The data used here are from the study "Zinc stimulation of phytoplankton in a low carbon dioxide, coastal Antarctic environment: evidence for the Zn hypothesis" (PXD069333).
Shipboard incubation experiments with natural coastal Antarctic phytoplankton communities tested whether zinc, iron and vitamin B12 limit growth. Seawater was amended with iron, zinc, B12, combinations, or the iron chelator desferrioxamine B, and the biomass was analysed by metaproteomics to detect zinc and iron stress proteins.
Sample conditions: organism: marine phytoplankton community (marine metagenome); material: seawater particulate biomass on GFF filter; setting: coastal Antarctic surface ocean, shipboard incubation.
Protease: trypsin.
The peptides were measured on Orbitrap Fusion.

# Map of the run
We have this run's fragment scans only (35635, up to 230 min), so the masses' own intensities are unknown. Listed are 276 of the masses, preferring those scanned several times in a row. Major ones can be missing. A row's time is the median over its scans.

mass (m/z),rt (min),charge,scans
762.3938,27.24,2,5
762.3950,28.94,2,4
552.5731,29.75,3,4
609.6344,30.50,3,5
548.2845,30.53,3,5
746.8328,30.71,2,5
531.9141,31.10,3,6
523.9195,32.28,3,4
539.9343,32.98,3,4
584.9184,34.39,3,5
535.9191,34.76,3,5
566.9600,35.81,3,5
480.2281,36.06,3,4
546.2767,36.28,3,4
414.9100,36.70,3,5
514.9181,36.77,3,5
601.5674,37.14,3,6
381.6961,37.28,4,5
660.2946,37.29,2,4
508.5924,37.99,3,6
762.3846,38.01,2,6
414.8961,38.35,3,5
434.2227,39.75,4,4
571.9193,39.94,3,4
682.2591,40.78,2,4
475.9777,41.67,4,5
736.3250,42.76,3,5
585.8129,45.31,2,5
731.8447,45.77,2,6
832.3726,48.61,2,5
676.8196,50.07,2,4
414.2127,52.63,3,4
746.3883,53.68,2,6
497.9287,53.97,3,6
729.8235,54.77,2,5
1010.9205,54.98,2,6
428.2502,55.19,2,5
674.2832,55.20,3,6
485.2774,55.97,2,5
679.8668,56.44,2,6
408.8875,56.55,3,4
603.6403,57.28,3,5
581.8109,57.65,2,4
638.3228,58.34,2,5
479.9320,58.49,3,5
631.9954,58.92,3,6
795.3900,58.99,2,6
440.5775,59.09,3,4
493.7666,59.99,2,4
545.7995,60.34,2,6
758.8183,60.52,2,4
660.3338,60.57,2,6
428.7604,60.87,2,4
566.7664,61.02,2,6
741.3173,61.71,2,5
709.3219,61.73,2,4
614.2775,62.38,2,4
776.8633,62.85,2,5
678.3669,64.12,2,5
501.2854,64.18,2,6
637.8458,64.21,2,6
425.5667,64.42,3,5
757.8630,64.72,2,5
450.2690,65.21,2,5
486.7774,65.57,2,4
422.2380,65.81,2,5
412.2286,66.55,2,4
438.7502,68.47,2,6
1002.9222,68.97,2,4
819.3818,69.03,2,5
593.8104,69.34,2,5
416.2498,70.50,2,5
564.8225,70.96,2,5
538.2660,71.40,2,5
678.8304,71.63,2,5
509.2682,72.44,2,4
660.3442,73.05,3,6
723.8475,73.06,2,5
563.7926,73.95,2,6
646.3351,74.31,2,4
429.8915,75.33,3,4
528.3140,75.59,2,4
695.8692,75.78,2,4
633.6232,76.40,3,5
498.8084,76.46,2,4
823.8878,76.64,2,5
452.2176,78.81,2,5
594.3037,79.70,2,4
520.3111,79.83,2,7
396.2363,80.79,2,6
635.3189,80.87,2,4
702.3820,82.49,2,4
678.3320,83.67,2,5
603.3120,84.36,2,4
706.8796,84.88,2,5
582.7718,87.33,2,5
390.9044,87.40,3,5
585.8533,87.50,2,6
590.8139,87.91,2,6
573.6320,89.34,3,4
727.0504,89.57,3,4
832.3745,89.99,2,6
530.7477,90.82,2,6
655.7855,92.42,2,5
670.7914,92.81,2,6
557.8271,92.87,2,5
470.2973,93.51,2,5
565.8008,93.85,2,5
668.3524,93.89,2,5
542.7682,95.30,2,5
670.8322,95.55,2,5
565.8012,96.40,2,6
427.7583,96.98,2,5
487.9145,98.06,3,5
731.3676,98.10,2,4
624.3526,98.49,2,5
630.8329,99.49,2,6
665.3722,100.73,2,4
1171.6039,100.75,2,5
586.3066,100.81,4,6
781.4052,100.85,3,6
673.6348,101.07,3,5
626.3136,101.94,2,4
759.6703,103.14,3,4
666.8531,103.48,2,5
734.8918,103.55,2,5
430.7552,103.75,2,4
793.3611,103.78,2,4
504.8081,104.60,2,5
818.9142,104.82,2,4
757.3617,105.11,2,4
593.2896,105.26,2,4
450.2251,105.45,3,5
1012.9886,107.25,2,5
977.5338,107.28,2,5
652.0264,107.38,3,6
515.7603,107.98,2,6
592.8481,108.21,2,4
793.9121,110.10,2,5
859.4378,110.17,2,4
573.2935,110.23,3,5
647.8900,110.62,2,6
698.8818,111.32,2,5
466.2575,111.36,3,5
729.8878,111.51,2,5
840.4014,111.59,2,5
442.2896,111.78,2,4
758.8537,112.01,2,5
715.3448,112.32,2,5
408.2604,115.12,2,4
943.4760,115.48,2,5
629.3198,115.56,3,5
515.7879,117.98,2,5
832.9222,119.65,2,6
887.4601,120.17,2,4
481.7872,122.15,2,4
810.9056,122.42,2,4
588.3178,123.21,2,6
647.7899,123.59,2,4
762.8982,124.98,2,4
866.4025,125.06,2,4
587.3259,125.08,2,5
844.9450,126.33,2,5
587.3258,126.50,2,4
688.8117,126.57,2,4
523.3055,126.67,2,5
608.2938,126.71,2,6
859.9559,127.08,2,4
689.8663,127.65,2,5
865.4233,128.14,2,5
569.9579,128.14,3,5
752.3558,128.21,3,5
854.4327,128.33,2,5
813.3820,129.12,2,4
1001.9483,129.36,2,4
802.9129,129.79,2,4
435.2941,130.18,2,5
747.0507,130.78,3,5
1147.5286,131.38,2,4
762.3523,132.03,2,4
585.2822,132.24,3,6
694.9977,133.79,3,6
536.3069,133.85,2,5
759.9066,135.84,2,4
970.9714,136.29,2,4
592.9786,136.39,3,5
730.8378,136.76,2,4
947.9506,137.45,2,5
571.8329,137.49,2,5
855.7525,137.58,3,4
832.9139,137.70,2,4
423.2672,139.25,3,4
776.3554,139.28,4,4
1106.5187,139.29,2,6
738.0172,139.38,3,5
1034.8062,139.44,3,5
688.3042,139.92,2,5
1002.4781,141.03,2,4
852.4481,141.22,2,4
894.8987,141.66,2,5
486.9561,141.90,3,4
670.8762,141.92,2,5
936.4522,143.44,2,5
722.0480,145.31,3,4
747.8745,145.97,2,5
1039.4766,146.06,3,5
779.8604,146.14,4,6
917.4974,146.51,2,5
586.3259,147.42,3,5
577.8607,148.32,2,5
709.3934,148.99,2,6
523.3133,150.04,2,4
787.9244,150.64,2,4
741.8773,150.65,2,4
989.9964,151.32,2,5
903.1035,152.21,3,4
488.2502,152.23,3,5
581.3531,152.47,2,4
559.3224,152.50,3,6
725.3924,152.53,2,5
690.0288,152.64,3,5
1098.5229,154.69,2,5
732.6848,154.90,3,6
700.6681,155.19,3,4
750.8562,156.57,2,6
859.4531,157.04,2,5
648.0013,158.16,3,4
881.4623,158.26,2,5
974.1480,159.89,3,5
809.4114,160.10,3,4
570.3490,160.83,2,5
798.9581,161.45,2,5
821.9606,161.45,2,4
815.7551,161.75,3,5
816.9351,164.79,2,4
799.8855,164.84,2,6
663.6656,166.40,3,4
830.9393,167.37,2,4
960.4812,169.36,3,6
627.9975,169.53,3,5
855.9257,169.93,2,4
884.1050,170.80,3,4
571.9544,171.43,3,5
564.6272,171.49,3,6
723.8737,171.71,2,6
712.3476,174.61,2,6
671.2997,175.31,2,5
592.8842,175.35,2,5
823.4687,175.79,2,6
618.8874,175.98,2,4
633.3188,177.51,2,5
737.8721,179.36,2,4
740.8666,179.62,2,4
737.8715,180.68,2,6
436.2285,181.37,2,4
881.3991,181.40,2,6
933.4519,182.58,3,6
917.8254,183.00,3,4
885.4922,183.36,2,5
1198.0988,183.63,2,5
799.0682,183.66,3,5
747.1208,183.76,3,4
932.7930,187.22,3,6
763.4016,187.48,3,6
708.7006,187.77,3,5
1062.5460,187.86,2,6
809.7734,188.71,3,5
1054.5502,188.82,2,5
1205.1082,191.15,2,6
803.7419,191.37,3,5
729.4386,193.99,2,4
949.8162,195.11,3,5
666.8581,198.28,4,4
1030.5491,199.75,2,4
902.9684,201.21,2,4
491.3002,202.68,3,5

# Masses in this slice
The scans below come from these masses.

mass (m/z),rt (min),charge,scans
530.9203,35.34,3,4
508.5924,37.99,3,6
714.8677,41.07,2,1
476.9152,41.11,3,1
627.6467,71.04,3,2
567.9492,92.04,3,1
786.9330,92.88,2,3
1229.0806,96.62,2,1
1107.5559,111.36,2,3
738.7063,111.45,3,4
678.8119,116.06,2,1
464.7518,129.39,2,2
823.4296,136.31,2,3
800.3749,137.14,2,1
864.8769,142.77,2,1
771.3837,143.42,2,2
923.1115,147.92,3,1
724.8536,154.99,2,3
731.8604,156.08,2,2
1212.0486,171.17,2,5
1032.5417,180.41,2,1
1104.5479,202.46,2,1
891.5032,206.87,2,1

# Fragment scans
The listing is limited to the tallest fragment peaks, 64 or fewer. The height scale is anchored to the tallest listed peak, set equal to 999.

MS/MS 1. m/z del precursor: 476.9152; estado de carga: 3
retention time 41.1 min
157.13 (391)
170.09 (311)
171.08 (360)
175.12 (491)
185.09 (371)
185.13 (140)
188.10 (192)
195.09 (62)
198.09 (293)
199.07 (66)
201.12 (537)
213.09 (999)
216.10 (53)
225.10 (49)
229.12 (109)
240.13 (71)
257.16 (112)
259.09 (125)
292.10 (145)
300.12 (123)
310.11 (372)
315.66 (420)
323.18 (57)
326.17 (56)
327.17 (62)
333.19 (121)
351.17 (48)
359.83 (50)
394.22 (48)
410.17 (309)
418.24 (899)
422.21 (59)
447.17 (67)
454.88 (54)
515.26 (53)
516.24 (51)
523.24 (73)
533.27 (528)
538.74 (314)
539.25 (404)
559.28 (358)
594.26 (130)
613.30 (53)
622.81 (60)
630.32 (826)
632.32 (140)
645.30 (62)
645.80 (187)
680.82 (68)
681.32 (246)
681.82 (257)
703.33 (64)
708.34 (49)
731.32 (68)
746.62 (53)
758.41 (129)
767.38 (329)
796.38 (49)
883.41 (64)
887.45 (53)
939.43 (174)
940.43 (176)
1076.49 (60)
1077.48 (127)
Interpretation: ALEEVEKAPEGTR
How sure: 99%
Annotated peaks: 630.32 = y6, 175.12 = y1, 315.66 = y6++, 157.13 = a2, 559.28 = y5, 185.13 = b2, 758.41 = y7, 333.19 = y3, 622.81 = y11++, 887.45 = y8

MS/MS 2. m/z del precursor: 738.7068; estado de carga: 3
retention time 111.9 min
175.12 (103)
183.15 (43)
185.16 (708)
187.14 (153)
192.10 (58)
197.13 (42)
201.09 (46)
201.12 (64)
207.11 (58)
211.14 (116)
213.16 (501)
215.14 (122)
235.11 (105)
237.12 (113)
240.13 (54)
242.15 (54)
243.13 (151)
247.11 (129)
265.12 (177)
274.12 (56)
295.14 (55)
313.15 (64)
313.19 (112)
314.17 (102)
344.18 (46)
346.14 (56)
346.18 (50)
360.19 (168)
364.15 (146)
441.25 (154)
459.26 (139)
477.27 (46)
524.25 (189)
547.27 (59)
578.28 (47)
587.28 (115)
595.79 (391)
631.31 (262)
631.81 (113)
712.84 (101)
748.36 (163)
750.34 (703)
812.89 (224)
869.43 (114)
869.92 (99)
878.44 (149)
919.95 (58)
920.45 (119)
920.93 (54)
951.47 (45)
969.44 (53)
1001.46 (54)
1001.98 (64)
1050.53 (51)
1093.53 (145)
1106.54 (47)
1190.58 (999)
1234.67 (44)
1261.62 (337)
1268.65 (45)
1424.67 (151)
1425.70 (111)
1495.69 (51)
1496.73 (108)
Interpretation: LVYTIEAYAPSQKPEGERY
How sure: 99%
Annotated peaks: 1190.58 = y10, 185.16 = a2, 750.34 = y6, 213.16 = b2, 595.79 = y10++, 1261.62 = y11, 631.31 = y11++, 812.89 = y14++, 524.25 = y4, 265.12 = internal YT, 748.36 = y13++, 441.25 = internal PSQK, 187.14 = internal TI-CO, 243.13 = internal IE, 1424.67 = y12, 878.44 = y7, 364.15 = internal EAY, 1093.53 = y9, 459.26 = b4-H2O, 247.11 = internal YT-H2O, 215.14 = internal TI, 920.45 = y16++ isotope, 587.28 = y10-NH3++, 869.43 = y15++, 237.12 = internal YT-CO, 235.11 = internal AY, 314.17 = internal IEA, 712.84 = y12++, 313.15 = internal PSQ, 547.27 = y9++, 919.95 = y16++, 207.11 = internal AY-CO, 346.14 = internal EAY-H2O, 295.14 = internal PSQ-H2O, 1001.46 = y17++, 1495.69 = y13, 344.18 = internal TIE, 477.27 = b4, 201.09 = internal EA, 197.13 = internal TI-H2O

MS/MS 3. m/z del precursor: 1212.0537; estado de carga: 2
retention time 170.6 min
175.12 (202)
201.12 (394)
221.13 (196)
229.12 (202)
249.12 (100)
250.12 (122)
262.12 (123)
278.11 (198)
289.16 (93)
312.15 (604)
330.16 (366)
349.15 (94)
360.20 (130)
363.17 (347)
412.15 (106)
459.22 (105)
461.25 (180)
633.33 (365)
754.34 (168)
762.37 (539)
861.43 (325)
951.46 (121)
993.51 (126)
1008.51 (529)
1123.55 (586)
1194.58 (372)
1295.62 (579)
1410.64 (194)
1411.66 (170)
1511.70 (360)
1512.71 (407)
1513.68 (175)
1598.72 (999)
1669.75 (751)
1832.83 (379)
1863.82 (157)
Interpretation: DITFNYASTDTADFVETATANR
How sure: 99%
Annotated peaks: 1598.72 = y15, 1669.75 = y16, 312.15 = b3-H2O, 1123.55 = y10, 1295.62 = y12, 762.37 = y7, 1008.51 = y9, 1512.71 = y14 isotope, 201.12 = a2, 1832.83 = y17, 1194.58 = y11, 330.16 = b3, 633.33 = y6, 1511.70 = y14, 363.17 = internal TFN, 861.43 = y8, 229.12 = b2, 175.12 = y1, 278.11 = internal NY, 221.13 = internal TF-CO, 1410.64 = y13, 461.25 = y4, 754.34 = b6, 360.20 = y3, 262.12 = internal FN, 250.12 = internal NY-CO, 459.22 = b4-H2O, 249.12 = internal TF, 349.15 = internal NYA, 289.16 = y2

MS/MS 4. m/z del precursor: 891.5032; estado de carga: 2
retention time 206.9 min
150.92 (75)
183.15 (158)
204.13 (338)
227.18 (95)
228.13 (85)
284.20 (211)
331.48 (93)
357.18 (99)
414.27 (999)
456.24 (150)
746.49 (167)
Interpretation: ILGLGDLAAWGMGIPIGK
How sure: 60%
Next best: other [40%]
Annotated peaks: 414.27 = y4, 204.13 = y2, 284.20 = b3, 357.18 = internal GDLA, 227.18 = b2, 228.13 = internal GLG

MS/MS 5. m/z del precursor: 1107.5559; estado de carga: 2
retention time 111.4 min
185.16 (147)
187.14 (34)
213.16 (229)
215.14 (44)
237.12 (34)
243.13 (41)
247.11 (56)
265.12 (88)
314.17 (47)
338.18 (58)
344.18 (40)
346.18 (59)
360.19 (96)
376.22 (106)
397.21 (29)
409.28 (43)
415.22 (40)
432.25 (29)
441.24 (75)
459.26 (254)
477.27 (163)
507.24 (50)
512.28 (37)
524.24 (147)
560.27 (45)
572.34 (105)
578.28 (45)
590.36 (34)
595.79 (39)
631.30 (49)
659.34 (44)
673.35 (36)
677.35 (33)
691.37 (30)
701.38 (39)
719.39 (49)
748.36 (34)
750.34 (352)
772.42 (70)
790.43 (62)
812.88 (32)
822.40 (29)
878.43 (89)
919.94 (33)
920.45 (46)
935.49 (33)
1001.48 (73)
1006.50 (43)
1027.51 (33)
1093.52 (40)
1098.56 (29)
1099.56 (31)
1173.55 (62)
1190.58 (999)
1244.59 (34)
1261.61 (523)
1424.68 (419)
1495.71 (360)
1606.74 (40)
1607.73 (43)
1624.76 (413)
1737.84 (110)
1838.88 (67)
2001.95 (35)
The same neutral mass as scan 2, at another charge and at about the same time. The peaks in common include that scan's y11, y11++, y12, y13, y13++, y14++, y16++ and y17++.
Interpretation: LVYTIEAYAPSQKPEGERY
How sure: 99%
Annotated peaks: 1190.58 = y10, 1261.61 = y11, 1424.68 = y12, 1624.76 = y14, 1495.71 = y13, 750.34 = y6, 459.26 = b4-H2O, 213.16 = b2, 477.27 = b4, 185.16 = a2, 524.24 = y4, 1737.84 = y15, 376.22 = b3, 572.34 = b5-H2O, 878.43 = y7, 265.12 = internal YT, 441.24 = internal PSQK, 1001.48 = y17++, 772.42 = b7-H2O, 1838.88 = y16, 1173.55 = y10-NH3, 790.43 = b7, 338.18 = y2, 247.11 = internal YT-H2O, 507.24 = internal YTIE, 719.39 = b6, 631.30 = y11++, 314.17 = internal IEA, 920.45 = y16++ isotope, 215.14 = internal TI, 1607.73 = y14-NH3, 243.13 = internal IE, 344.18 = internal TIE, 415.22 = internal TIEA, 1606.74 = y14-H2O, 1093.52 = y9, 595.79 = y10++, 701.38 = b6-H2O, 2001.95 = y17, 590.36 = b5, 748.36 = y13++, 1244.59 = y11-NH3, 237.12 = internal YT-CO, 187.14 = internal TI-CO, 919.94 = y16++, 935.49 = b8-H2O, 812.88 = y14++

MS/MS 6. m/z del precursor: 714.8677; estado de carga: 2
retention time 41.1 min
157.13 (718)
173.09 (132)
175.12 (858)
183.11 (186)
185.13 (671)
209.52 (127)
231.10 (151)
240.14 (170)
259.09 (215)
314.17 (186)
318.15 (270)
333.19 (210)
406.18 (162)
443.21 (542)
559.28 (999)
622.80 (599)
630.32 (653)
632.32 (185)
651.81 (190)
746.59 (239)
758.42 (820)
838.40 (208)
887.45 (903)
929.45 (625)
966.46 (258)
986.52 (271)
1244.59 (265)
The same neutral mass as scan 1, in a different charge state and at about the same time. Recurring here: that scan's b2, y1, y3, y5, y6, y7, y8 and y11++.
Interpretation: ALEEVEKAPEGTR
How sure: 99%
Annotated peaks: 559.28 = y5, 887.45 = y8, 175.12 = y1, 758.42 = y7, 157.13 = a2, 185.13 = b2, 630.32 = y6, 622.80 = y11++, 443.21 = b4, 986.52 = y9, 1244.59 = y11, 259.09 = internal EE, 333.19 = y3, 314.17 = b3, 231.10 = internal EE-CO

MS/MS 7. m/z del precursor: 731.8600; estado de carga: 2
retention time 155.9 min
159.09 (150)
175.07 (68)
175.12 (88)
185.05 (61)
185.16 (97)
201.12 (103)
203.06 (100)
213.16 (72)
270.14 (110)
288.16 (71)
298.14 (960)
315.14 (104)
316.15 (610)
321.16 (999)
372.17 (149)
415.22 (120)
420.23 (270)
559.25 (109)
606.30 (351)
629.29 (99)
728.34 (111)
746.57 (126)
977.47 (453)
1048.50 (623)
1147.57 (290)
Interpretation: DSIVAGWQWVC[Propionamide]K
How sure: 75%
Next best: other [25%]
Annotated peaks: 321.16 = y2, 298.14 = b3-H2O, 1048.50 = y8, 316.15 = b3, 977.47 = y7, 606.30 = y4, 1147.57 = y9, 420.23 = y3, 159.09 = imm W, 372.17 = internal GWQ, 415.22 = b4, 315.14 = internal WQ, 201.12 = internal SI, 203.06 = b2, 185.16 = internal IV-CO, 213.16 = internal IV, 288.16 = a3, 175.07 = a2, 185.05 = b2-H2O

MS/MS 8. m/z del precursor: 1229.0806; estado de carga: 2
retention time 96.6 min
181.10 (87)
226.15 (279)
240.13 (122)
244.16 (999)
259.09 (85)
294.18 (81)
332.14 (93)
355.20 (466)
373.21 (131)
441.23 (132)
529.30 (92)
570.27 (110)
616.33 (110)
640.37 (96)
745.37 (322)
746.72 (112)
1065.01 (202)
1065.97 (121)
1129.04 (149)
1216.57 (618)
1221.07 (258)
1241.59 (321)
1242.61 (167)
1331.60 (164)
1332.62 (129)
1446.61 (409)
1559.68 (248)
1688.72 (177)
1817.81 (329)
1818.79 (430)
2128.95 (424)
Interpretation: AEKPTIEEIDDGAEVDESGVEPK
How sure: 99%
Annotated peaks: 244.16 = y2, 1216.57 = y12, 355.20 = y3-H2O, 2128.95 = y20, 1446.61 = y14, 1817.81 = y17, 745.37 = y7, 1241.59 = b11, 226.15 = y2-H2O, 1559.68 = y15, 1065.01 = y20++, 1688.72 = y16, 1331.60 = y13, 1129.04 = y21++, 441.23 = internal PTIE, 373.21 = y3, 570.27 = internal PTIEE, 616.33 = y6, 640.37 = b6, 529.30 = y5, 259.09 = internal EE

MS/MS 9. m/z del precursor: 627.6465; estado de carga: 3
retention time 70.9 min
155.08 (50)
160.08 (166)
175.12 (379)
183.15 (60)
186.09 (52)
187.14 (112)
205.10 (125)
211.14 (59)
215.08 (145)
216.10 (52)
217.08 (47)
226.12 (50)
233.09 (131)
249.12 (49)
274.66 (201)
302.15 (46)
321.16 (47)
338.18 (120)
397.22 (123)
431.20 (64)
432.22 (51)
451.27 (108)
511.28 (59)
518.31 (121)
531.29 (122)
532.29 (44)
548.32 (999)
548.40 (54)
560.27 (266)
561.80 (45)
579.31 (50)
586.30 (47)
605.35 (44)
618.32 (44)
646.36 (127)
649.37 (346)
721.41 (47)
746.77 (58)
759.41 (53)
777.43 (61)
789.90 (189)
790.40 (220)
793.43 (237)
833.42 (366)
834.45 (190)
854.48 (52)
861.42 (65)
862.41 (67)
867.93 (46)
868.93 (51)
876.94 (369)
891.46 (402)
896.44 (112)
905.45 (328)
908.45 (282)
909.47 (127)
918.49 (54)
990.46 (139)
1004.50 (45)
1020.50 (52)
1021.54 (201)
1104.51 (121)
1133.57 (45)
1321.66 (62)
Interpretation: AGSSTRPGFEGGQTPLYR
How sure: 99%
Annotated peaks: 548.32 = y4, 891.46 = y8, 175.12 = y1, 876.94 = y16++, 833.42 = y15++, 649.37 = y5, 905.45 = y17++, 560.27 = b6, 790.40 = y14++ isotope, 274.66 = y4++, 834.45 = y7, 789.90 = y14++, 990.46 = b10, 531.29 = y4-NH3, 1104.51 = b12, 338.18 = y2, 896.44 = y17-H2O++, 451.27 = y3, 861.42 = b9, 431.20 = internal PGFE, 1321.66 = y12, 777.43 = y6, 183.15 = internal PL-CO, 211.14 = internal PL, 759.41 = y6-H2O, 186.09 = internal GQ, 216.10 = b3, 1020.50 = y9, 432.22 = internal SSTR, 155.08 = internal PG, 321.16 = y2-NH3, 302.15 = internal PGF, 867.93 = y16-H2O++

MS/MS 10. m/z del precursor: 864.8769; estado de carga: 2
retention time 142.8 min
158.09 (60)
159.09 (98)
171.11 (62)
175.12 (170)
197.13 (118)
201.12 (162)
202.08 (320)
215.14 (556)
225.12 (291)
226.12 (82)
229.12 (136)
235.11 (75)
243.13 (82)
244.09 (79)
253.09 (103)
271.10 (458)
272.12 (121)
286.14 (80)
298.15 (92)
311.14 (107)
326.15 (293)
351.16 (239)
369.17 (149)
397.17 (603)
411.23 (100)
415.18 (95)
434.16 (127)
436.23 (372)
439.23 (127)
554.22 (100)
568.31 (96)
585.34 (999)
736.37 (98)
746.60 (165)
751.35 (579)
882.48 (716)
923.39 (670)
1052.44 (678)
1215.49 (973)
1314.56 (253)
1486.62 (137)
Interpretation: ELGDVYEGDWEGGFR
How sure: 99%
Annotated peaks: 1215.49 = y10, 1052.44 = y9, 923.39 = y8, 397.17 = b4-H2O, 751.35 = y6, 215.14 = a2, 436.23 = y4, 225.12 = b2-H2O, 1314.56 = y11, 175.12 = y1, 1486.62 = y13, 272.12 = internal GDV, 159.09 = imm W, 415.18 = b4, 243.13 = b2, 286.14 = internal LGD, 244.09 = internal EGG, 171.11 = internal LG, 158.09 = y1-NH3

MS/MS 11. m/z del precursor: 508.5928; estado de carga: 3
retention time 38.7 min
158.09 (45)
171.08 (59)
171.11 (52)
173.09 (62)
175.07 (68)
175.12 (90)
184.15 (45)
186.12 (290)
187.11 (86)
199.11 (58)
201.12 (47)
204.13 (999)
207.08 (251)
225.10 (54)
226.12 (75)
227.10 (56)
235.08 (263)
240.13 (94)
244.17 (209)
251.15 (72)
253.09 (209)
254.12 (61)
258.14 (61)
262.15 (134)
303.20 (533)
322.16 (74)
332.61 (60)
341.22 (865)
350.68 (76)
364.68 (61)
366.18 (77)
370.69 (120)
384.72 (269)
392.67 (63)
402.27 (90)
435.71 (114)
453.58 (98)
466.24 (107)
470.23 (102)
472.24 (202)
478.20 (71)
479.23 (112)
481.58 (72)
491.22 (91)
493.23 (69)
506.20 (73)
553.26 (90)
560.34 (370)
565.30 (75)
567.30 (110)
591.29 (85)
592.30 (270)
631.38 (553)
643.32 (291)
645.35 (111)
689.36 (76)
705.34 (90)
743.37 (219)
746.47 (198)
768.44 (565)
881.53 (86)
Interpretation: M[Oxidation]SGVDHIHAGTVVGK
How sure: 99%
Annotated peaks: 204.13 = y2, 768.44 = y8, 631.38 = y7, 303.20 = y3, 560.34 = y6, 186.12 = y2-H2O, 384.72 = y8++, 235.08 = b2, 207.08 = a2, 253.09 = internal DH, 645.35 = y13++, 567.30 = y11++, 240.13 = internal GTV-H2O, 402.27 = y4, 881.53 = y9, 187.11 = y2-NH3, 366.18 = internal DHI, 251.15 = internal HI, 258.14 = internal GTV, 171.08 = b2-CH4SO, 225.10 = internal DH-CO, 201.12 = internal TV

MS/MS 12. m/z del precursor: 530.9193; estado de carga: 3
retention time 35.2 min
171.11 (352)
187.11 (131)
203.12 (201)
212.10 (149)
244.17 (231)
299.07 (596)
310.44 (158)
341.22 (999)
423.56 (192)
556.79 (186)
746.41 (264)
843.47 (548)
Interpretation: AVDEM[Oxidation]ADPNYKPPK
How sure: 90%
Annotated peaks: 341.22 = y3, 843.47 = y7, 171.11 = b2, 244.17 = y2, 212.10 = internal PN

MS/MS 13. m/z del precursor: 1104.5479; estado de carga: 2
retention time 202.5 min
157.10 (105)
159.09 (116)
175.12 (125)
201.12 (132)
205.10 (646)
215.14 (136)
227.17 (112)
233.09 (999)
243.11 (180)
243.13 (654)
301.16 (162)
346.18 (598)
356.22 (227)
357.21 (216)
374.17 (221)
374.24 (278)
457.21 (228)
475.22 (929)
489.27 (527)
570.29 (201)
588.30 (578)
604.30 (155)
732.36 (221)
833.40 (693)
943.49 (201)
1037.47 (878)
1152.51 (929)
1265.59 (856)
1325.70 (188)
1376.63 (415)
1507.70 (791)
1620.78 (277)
Interpretation: TMLELLNQLDGFTQDDNIK
How sure: 99%
Annotated peaks: 233.09 = b2, 475.22 = b4, 1152.51 = y10, 1265.59 = y11, 1507.70 = y13, 833.40 = y7, 243.13 = internal LE, 205.10 = a2, 346.18 = b3, 588.30 = b5, 489.27 = y4, 1376.63 = y12-NH3, 374.24 = y3, 1620.78 = y14, 457.21 = b4-H2O, 356.22 = internal LEL, 374.17 = internal MLE, 732.36 = y6, 357.21 = y3-NH3, 943.49 = b8, 570.29 = b5-H2O, 243.11 = internal NQ, 604.30 = y5, 215.14 = internal LE-CO, 227.17 = internal LL

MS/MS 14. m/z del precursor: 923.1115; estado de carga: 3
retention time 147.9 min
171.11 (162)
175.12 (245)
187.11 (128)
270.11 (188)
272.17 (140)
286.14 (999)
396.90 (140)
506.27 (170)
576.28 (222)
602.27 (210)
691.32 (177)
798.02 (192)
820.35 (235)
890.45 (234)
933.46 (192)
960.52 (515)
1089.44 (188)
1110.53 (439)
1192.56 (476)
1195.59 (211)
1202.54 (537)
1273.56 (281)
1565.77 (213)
Interpretation: GIDVPAVTHVINYDAPGDIEDYTHR
How sure: 90%
Annotated peaks: 286.14 = b3, 1202.54 = y10, 1273.56 = y11, 175.12 = y1, 820.35 = y6, 890.45 = b9, 576.28 = y4, 1565.77 = b15, 933.46 = y7, 270.11 = internal PGD, 691.32 = y5, 506.27 = internal PAVTH, 171.11 = b2

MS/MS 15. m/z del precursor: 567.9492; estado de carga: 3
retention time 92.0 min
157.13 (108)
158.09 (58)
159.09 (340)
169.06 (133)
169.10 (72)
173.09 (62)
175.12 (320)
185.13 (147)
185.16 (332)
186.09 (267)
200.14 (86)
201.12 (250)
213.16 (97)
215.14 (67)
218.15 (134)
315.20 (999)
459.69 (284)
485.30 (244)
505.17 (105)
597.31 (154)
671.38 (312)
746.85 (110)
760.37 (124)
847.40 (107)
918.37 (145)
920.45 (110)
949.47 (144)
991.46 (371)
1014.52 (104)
Interpretation: ANIDHHDDIWGLPAK
How sure: 99%
Annotated peaks: 315.20 = y3, 159.09 = imm W, 671.38 = y6, 459.69 = b8++, 186.09 = b2, 201.12 = y2-NH3, 485.30 = y5, 918.37 = b8, 218.15 = y2, 169.06 = b2-NH3, 505.17 = internal DHHD, 1014.52 = y9, 200.14 = y2-H2O, 169.10 = internal PA, 158.09 = a2

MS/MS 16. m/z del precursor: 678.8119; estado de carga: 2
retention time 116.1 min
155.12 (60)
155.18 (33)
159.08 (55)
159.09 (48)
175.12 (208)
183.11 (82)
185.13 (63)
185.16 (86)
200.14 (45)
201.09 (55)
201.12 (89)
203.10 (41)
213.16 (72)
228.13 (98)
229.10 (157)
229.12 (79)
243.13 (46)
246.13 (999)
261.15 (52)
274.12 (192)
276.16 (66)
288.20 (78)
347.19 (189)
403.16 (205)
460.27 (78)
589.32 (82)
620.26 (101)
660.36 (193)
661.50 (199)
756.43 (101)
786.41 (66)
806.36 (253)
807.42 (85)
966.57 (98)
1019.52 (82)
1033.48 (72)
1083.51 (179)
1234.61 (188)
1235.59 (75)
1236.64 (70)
Interpretation: C[Carbamidomethyl]LEM[Oxidation]FAEIAEK
How sure: 99%
Annotated peaks: 246.13 = a2, 403.16 = b3, 660.36 = y6, 274.12 = b2, 347.19 = y3, 1083.51 = y9, 807.42 = y7, 589.32 = y5, 460.27 = y4, 276.16 = y2, 185.13 = internal IA, 201.09 = internal AE, 243.13 = internal LE

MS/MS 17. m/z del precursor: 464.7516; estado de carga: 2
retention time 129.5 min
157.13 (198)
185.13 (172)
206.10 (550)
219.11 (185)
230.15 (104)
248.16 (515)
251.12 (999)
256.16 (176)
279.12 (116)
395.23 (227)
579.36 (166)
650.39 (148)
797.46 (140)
Interpretation: MFAIAFTK
How sure: 99%
Annotated peaks: 251.12 = a2, 248.16 = y2, 395.23 = y3, 157.13 = internal AI-CO, 219.11 = internal FA, 185.13 = internal AI, 579.36 = y5, 650.39 = y6, 797.46 = y7, 279.12 = b2, 230.15 = y2-H2O

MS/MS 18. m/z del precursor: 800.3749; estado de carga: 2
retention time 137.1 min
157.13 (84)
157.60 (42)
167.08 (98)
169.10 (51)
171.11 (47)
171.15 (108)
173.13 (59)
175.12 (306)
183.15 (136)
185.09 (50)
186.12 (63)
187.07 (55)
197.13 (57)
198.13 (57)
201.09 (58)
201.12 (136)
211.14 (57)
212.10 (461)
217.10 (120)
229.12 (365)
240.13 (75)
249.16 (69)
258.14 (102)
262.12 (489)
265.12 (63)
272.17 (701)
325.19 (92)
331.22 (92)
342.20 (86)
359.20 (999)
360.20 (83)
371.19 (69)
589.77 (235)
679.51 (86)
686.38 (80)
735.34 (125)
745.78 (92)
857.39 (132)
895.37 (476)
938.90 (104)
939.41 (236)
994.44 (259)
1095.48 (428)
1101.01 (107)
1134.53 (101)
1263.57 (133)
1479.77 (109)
Interpretation: LDLYTVC[Carbamidomethyl]GGFDPSR
How sure: 99%
Annotated peaks: 359.20 = y3, 262.12 = internal GGF, 895.37 = y8, 1095.48 = y10, 229.12 = b2, 175.12 = y1, 994.44 = y9, 201.12 = a2, 735.34 = y7, 342.20 = b3

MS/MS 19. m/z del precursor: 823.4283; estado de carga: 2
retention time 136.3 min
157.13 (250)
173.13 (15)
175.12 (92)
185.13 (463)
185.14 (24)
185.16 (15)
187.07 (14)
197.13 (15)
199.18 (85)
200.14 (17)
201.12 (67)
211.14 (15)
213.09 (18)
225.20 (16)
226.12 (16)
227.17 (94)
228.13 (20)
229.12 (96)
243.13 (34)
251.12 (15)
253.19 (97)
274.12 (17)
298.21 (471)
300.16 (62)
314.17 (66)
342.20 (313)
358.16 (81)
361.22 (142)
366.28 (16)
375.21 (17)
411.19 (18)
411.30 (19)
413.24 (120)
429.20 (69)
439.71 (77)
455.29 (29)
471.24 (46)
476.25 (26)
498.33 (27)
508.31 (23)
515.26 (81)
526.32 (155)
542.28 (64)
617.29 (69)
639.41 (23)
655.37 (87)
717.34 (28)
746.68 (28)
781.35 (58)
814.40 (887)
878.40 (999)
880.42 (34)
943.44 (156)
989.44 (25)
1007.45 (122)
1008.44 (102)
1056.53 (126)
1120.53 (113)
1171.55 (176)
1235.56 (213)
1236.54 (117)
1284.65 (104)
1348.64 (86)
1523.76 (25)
Interpretation: no reliable match

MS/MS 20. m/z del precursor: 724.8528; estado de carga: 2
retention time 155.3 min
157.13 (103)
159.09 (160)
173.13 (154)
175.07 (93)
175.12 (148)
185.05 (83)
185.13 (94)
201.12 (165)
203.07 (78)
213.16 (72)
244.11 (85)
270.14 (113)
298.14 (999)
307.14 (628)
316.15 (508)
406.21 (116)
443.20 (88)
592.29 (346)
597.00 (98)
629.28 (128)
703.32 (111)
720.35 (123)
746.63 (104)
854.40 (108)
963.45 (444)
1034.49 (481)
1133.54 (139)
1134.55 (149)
Interpretation: DSIVAGWQWVC[Carbamidomethyl]K
How sure: 99%
Annotated peaks: 298.14 = b3-H2O, 307.14 = y2, 316.15 = b3, 1034.49 = y8, 963.45 = y7, 592.29 = y4, 201.12 = internal SI, 159.09 = imm W, 173.13 = internal SI-CO, 1134.55 = y9 isotope, 1133.54 = y9, 720.35 = y5, 406.21 = y3, 703.32 = y5-NH3, 175.07 = a2, 443.20 = internal AGWQ, 185.05 = b2-H2O, 203.07 = b2, 213.16 = internal IV

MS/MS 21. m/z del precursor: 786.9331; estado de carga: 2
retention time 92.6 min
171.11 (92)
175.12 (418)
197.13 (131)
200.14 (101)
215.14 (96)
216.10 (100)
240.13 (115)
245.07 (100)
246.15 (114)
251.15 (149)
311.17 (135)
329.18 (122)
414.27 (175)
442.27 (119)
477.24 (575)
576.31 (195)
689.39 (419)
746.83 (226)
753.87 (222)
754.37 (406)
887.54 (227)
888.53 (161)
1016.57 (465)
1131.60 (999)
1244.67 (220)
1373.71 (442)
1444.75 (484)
Interpretation: KAEIDEVVLVGGSTR
How sure: 99%
Annotated peaks: 1131.60 = y11, 477.24 = y5, 1444.75 = y14, 1016.57 = y10, 1373.71 = y13, 689.39 = y7, 175.12 = y1, 887.54 = y9, 1244.67 = y12, 576.31 = y6, 414.27 = a4, 311.17 = b3-H2O, 329.18 = b3, 442.27 = b4, 200.14 = b2, 245.07 = internal DE

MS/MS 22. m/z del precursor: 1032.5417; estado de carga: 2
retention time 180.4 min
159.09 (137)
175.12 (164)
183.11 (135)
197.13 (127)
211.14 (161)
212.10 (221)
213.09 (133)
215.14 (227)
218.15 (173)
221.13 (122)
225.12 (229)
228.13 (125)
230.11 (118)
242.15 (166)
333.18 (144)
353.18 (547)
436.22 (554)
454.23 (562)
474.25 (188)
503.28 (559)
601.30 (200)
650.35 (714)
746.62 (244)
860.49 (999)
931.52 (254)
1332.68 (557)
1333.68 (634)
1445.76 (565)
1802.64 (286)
Interpretation: ELQTFIDTANAPIFGIDAK
How sure: 90%
Annotated peaks: 860.49 = y8, 650.35 = y6, 1333.68 = y13 isotope, 1445.76 = y14, 454.23 = b4-H2O, 503.28 = y5, 1332.68 = y13, 353.18 = b3-H2O, 931.52 = y9, 225.12 = b2-H2O, 215.14 = a2, 212.10 = internal QT-H2O, 601.30 = b5-H2O, 218.15 = y2, 242.15 = internal LQ, 211.14 = internal PI, 333.18 = y3, 230.11 = internal QT

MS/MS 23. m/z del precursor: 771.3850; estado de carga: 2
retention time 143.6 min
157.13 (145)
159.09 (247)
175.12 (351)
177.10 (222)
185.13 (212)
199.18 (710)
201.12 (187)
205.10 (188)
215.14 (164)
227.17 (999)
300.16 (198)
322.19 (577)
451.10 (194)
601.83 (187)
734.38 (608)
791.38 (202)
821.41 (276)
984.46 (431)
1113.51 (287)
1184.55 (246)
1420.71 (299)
Interpretation: LIMAEYSPVTDFR
How sure: 99%
Annotated peaks: 227.17 = b2, 199.18 = a2, 734.38 = y6, 322.19 = y2, 984.46 = y8, 175.12 = y1, 1113.51 = y9, 821.41 = y7, 1184.55 = y10, 201.12 = internal VT

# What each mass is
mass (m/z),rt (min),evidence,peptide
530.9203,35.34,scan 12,AVDEM[Oxidation]ADPNYKPPK
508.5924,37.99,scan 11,M[Oxidation]SGVDHIHAGTVVGK
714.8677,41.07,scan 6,ALEEVEKAPEGTR
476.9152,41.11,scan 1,ALEEVEKAPEGTR
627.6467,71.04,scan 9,AGSSTRPGFEGGQTPLYR
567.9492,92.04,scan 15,ANIDHHDDIWGLPAK
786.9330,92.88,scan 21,KAEIDEVVLVGGSTR
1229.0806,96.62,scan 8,AEKPTIEEIDDGAEVDESGVEPK
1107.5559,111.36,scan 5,LVYTIEAYAPSQKPEGERY
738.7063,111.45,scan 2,LVYTIEAYAPSQKPEGERY
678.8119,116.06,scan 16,C[Carbamidomethyl]LEM[Oxidation]FAEIAEK
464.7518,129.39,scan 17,MFAIAFTK
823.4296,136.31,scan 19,unknown
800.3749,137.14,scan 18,LDLYTVC[Carbamidomethyl]GGFDPSR
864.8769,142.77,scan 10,ELGDVYEGDWEGGFR
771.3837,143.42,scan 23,LIMAEYSPVTDFR
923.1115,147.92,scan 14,GIDVPAVTHVINYDAPGDIEDYTHR
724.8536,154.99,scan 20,DSIVAGWQWVC[Carbamidomethyl]K
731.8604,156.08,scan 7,DSIVAGWQWVC[Propionamide]K (uncertain)
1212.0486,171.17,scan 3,DITFNYASTDTADFVETATANR
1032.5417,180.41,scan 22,ELQTFIDTANAPIFGIDAK
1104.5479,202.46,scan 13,TMLELLNQLDGFTQDDNIK
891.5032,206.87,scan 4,ILGLGDLAAWGMGIPIGK (uncertain)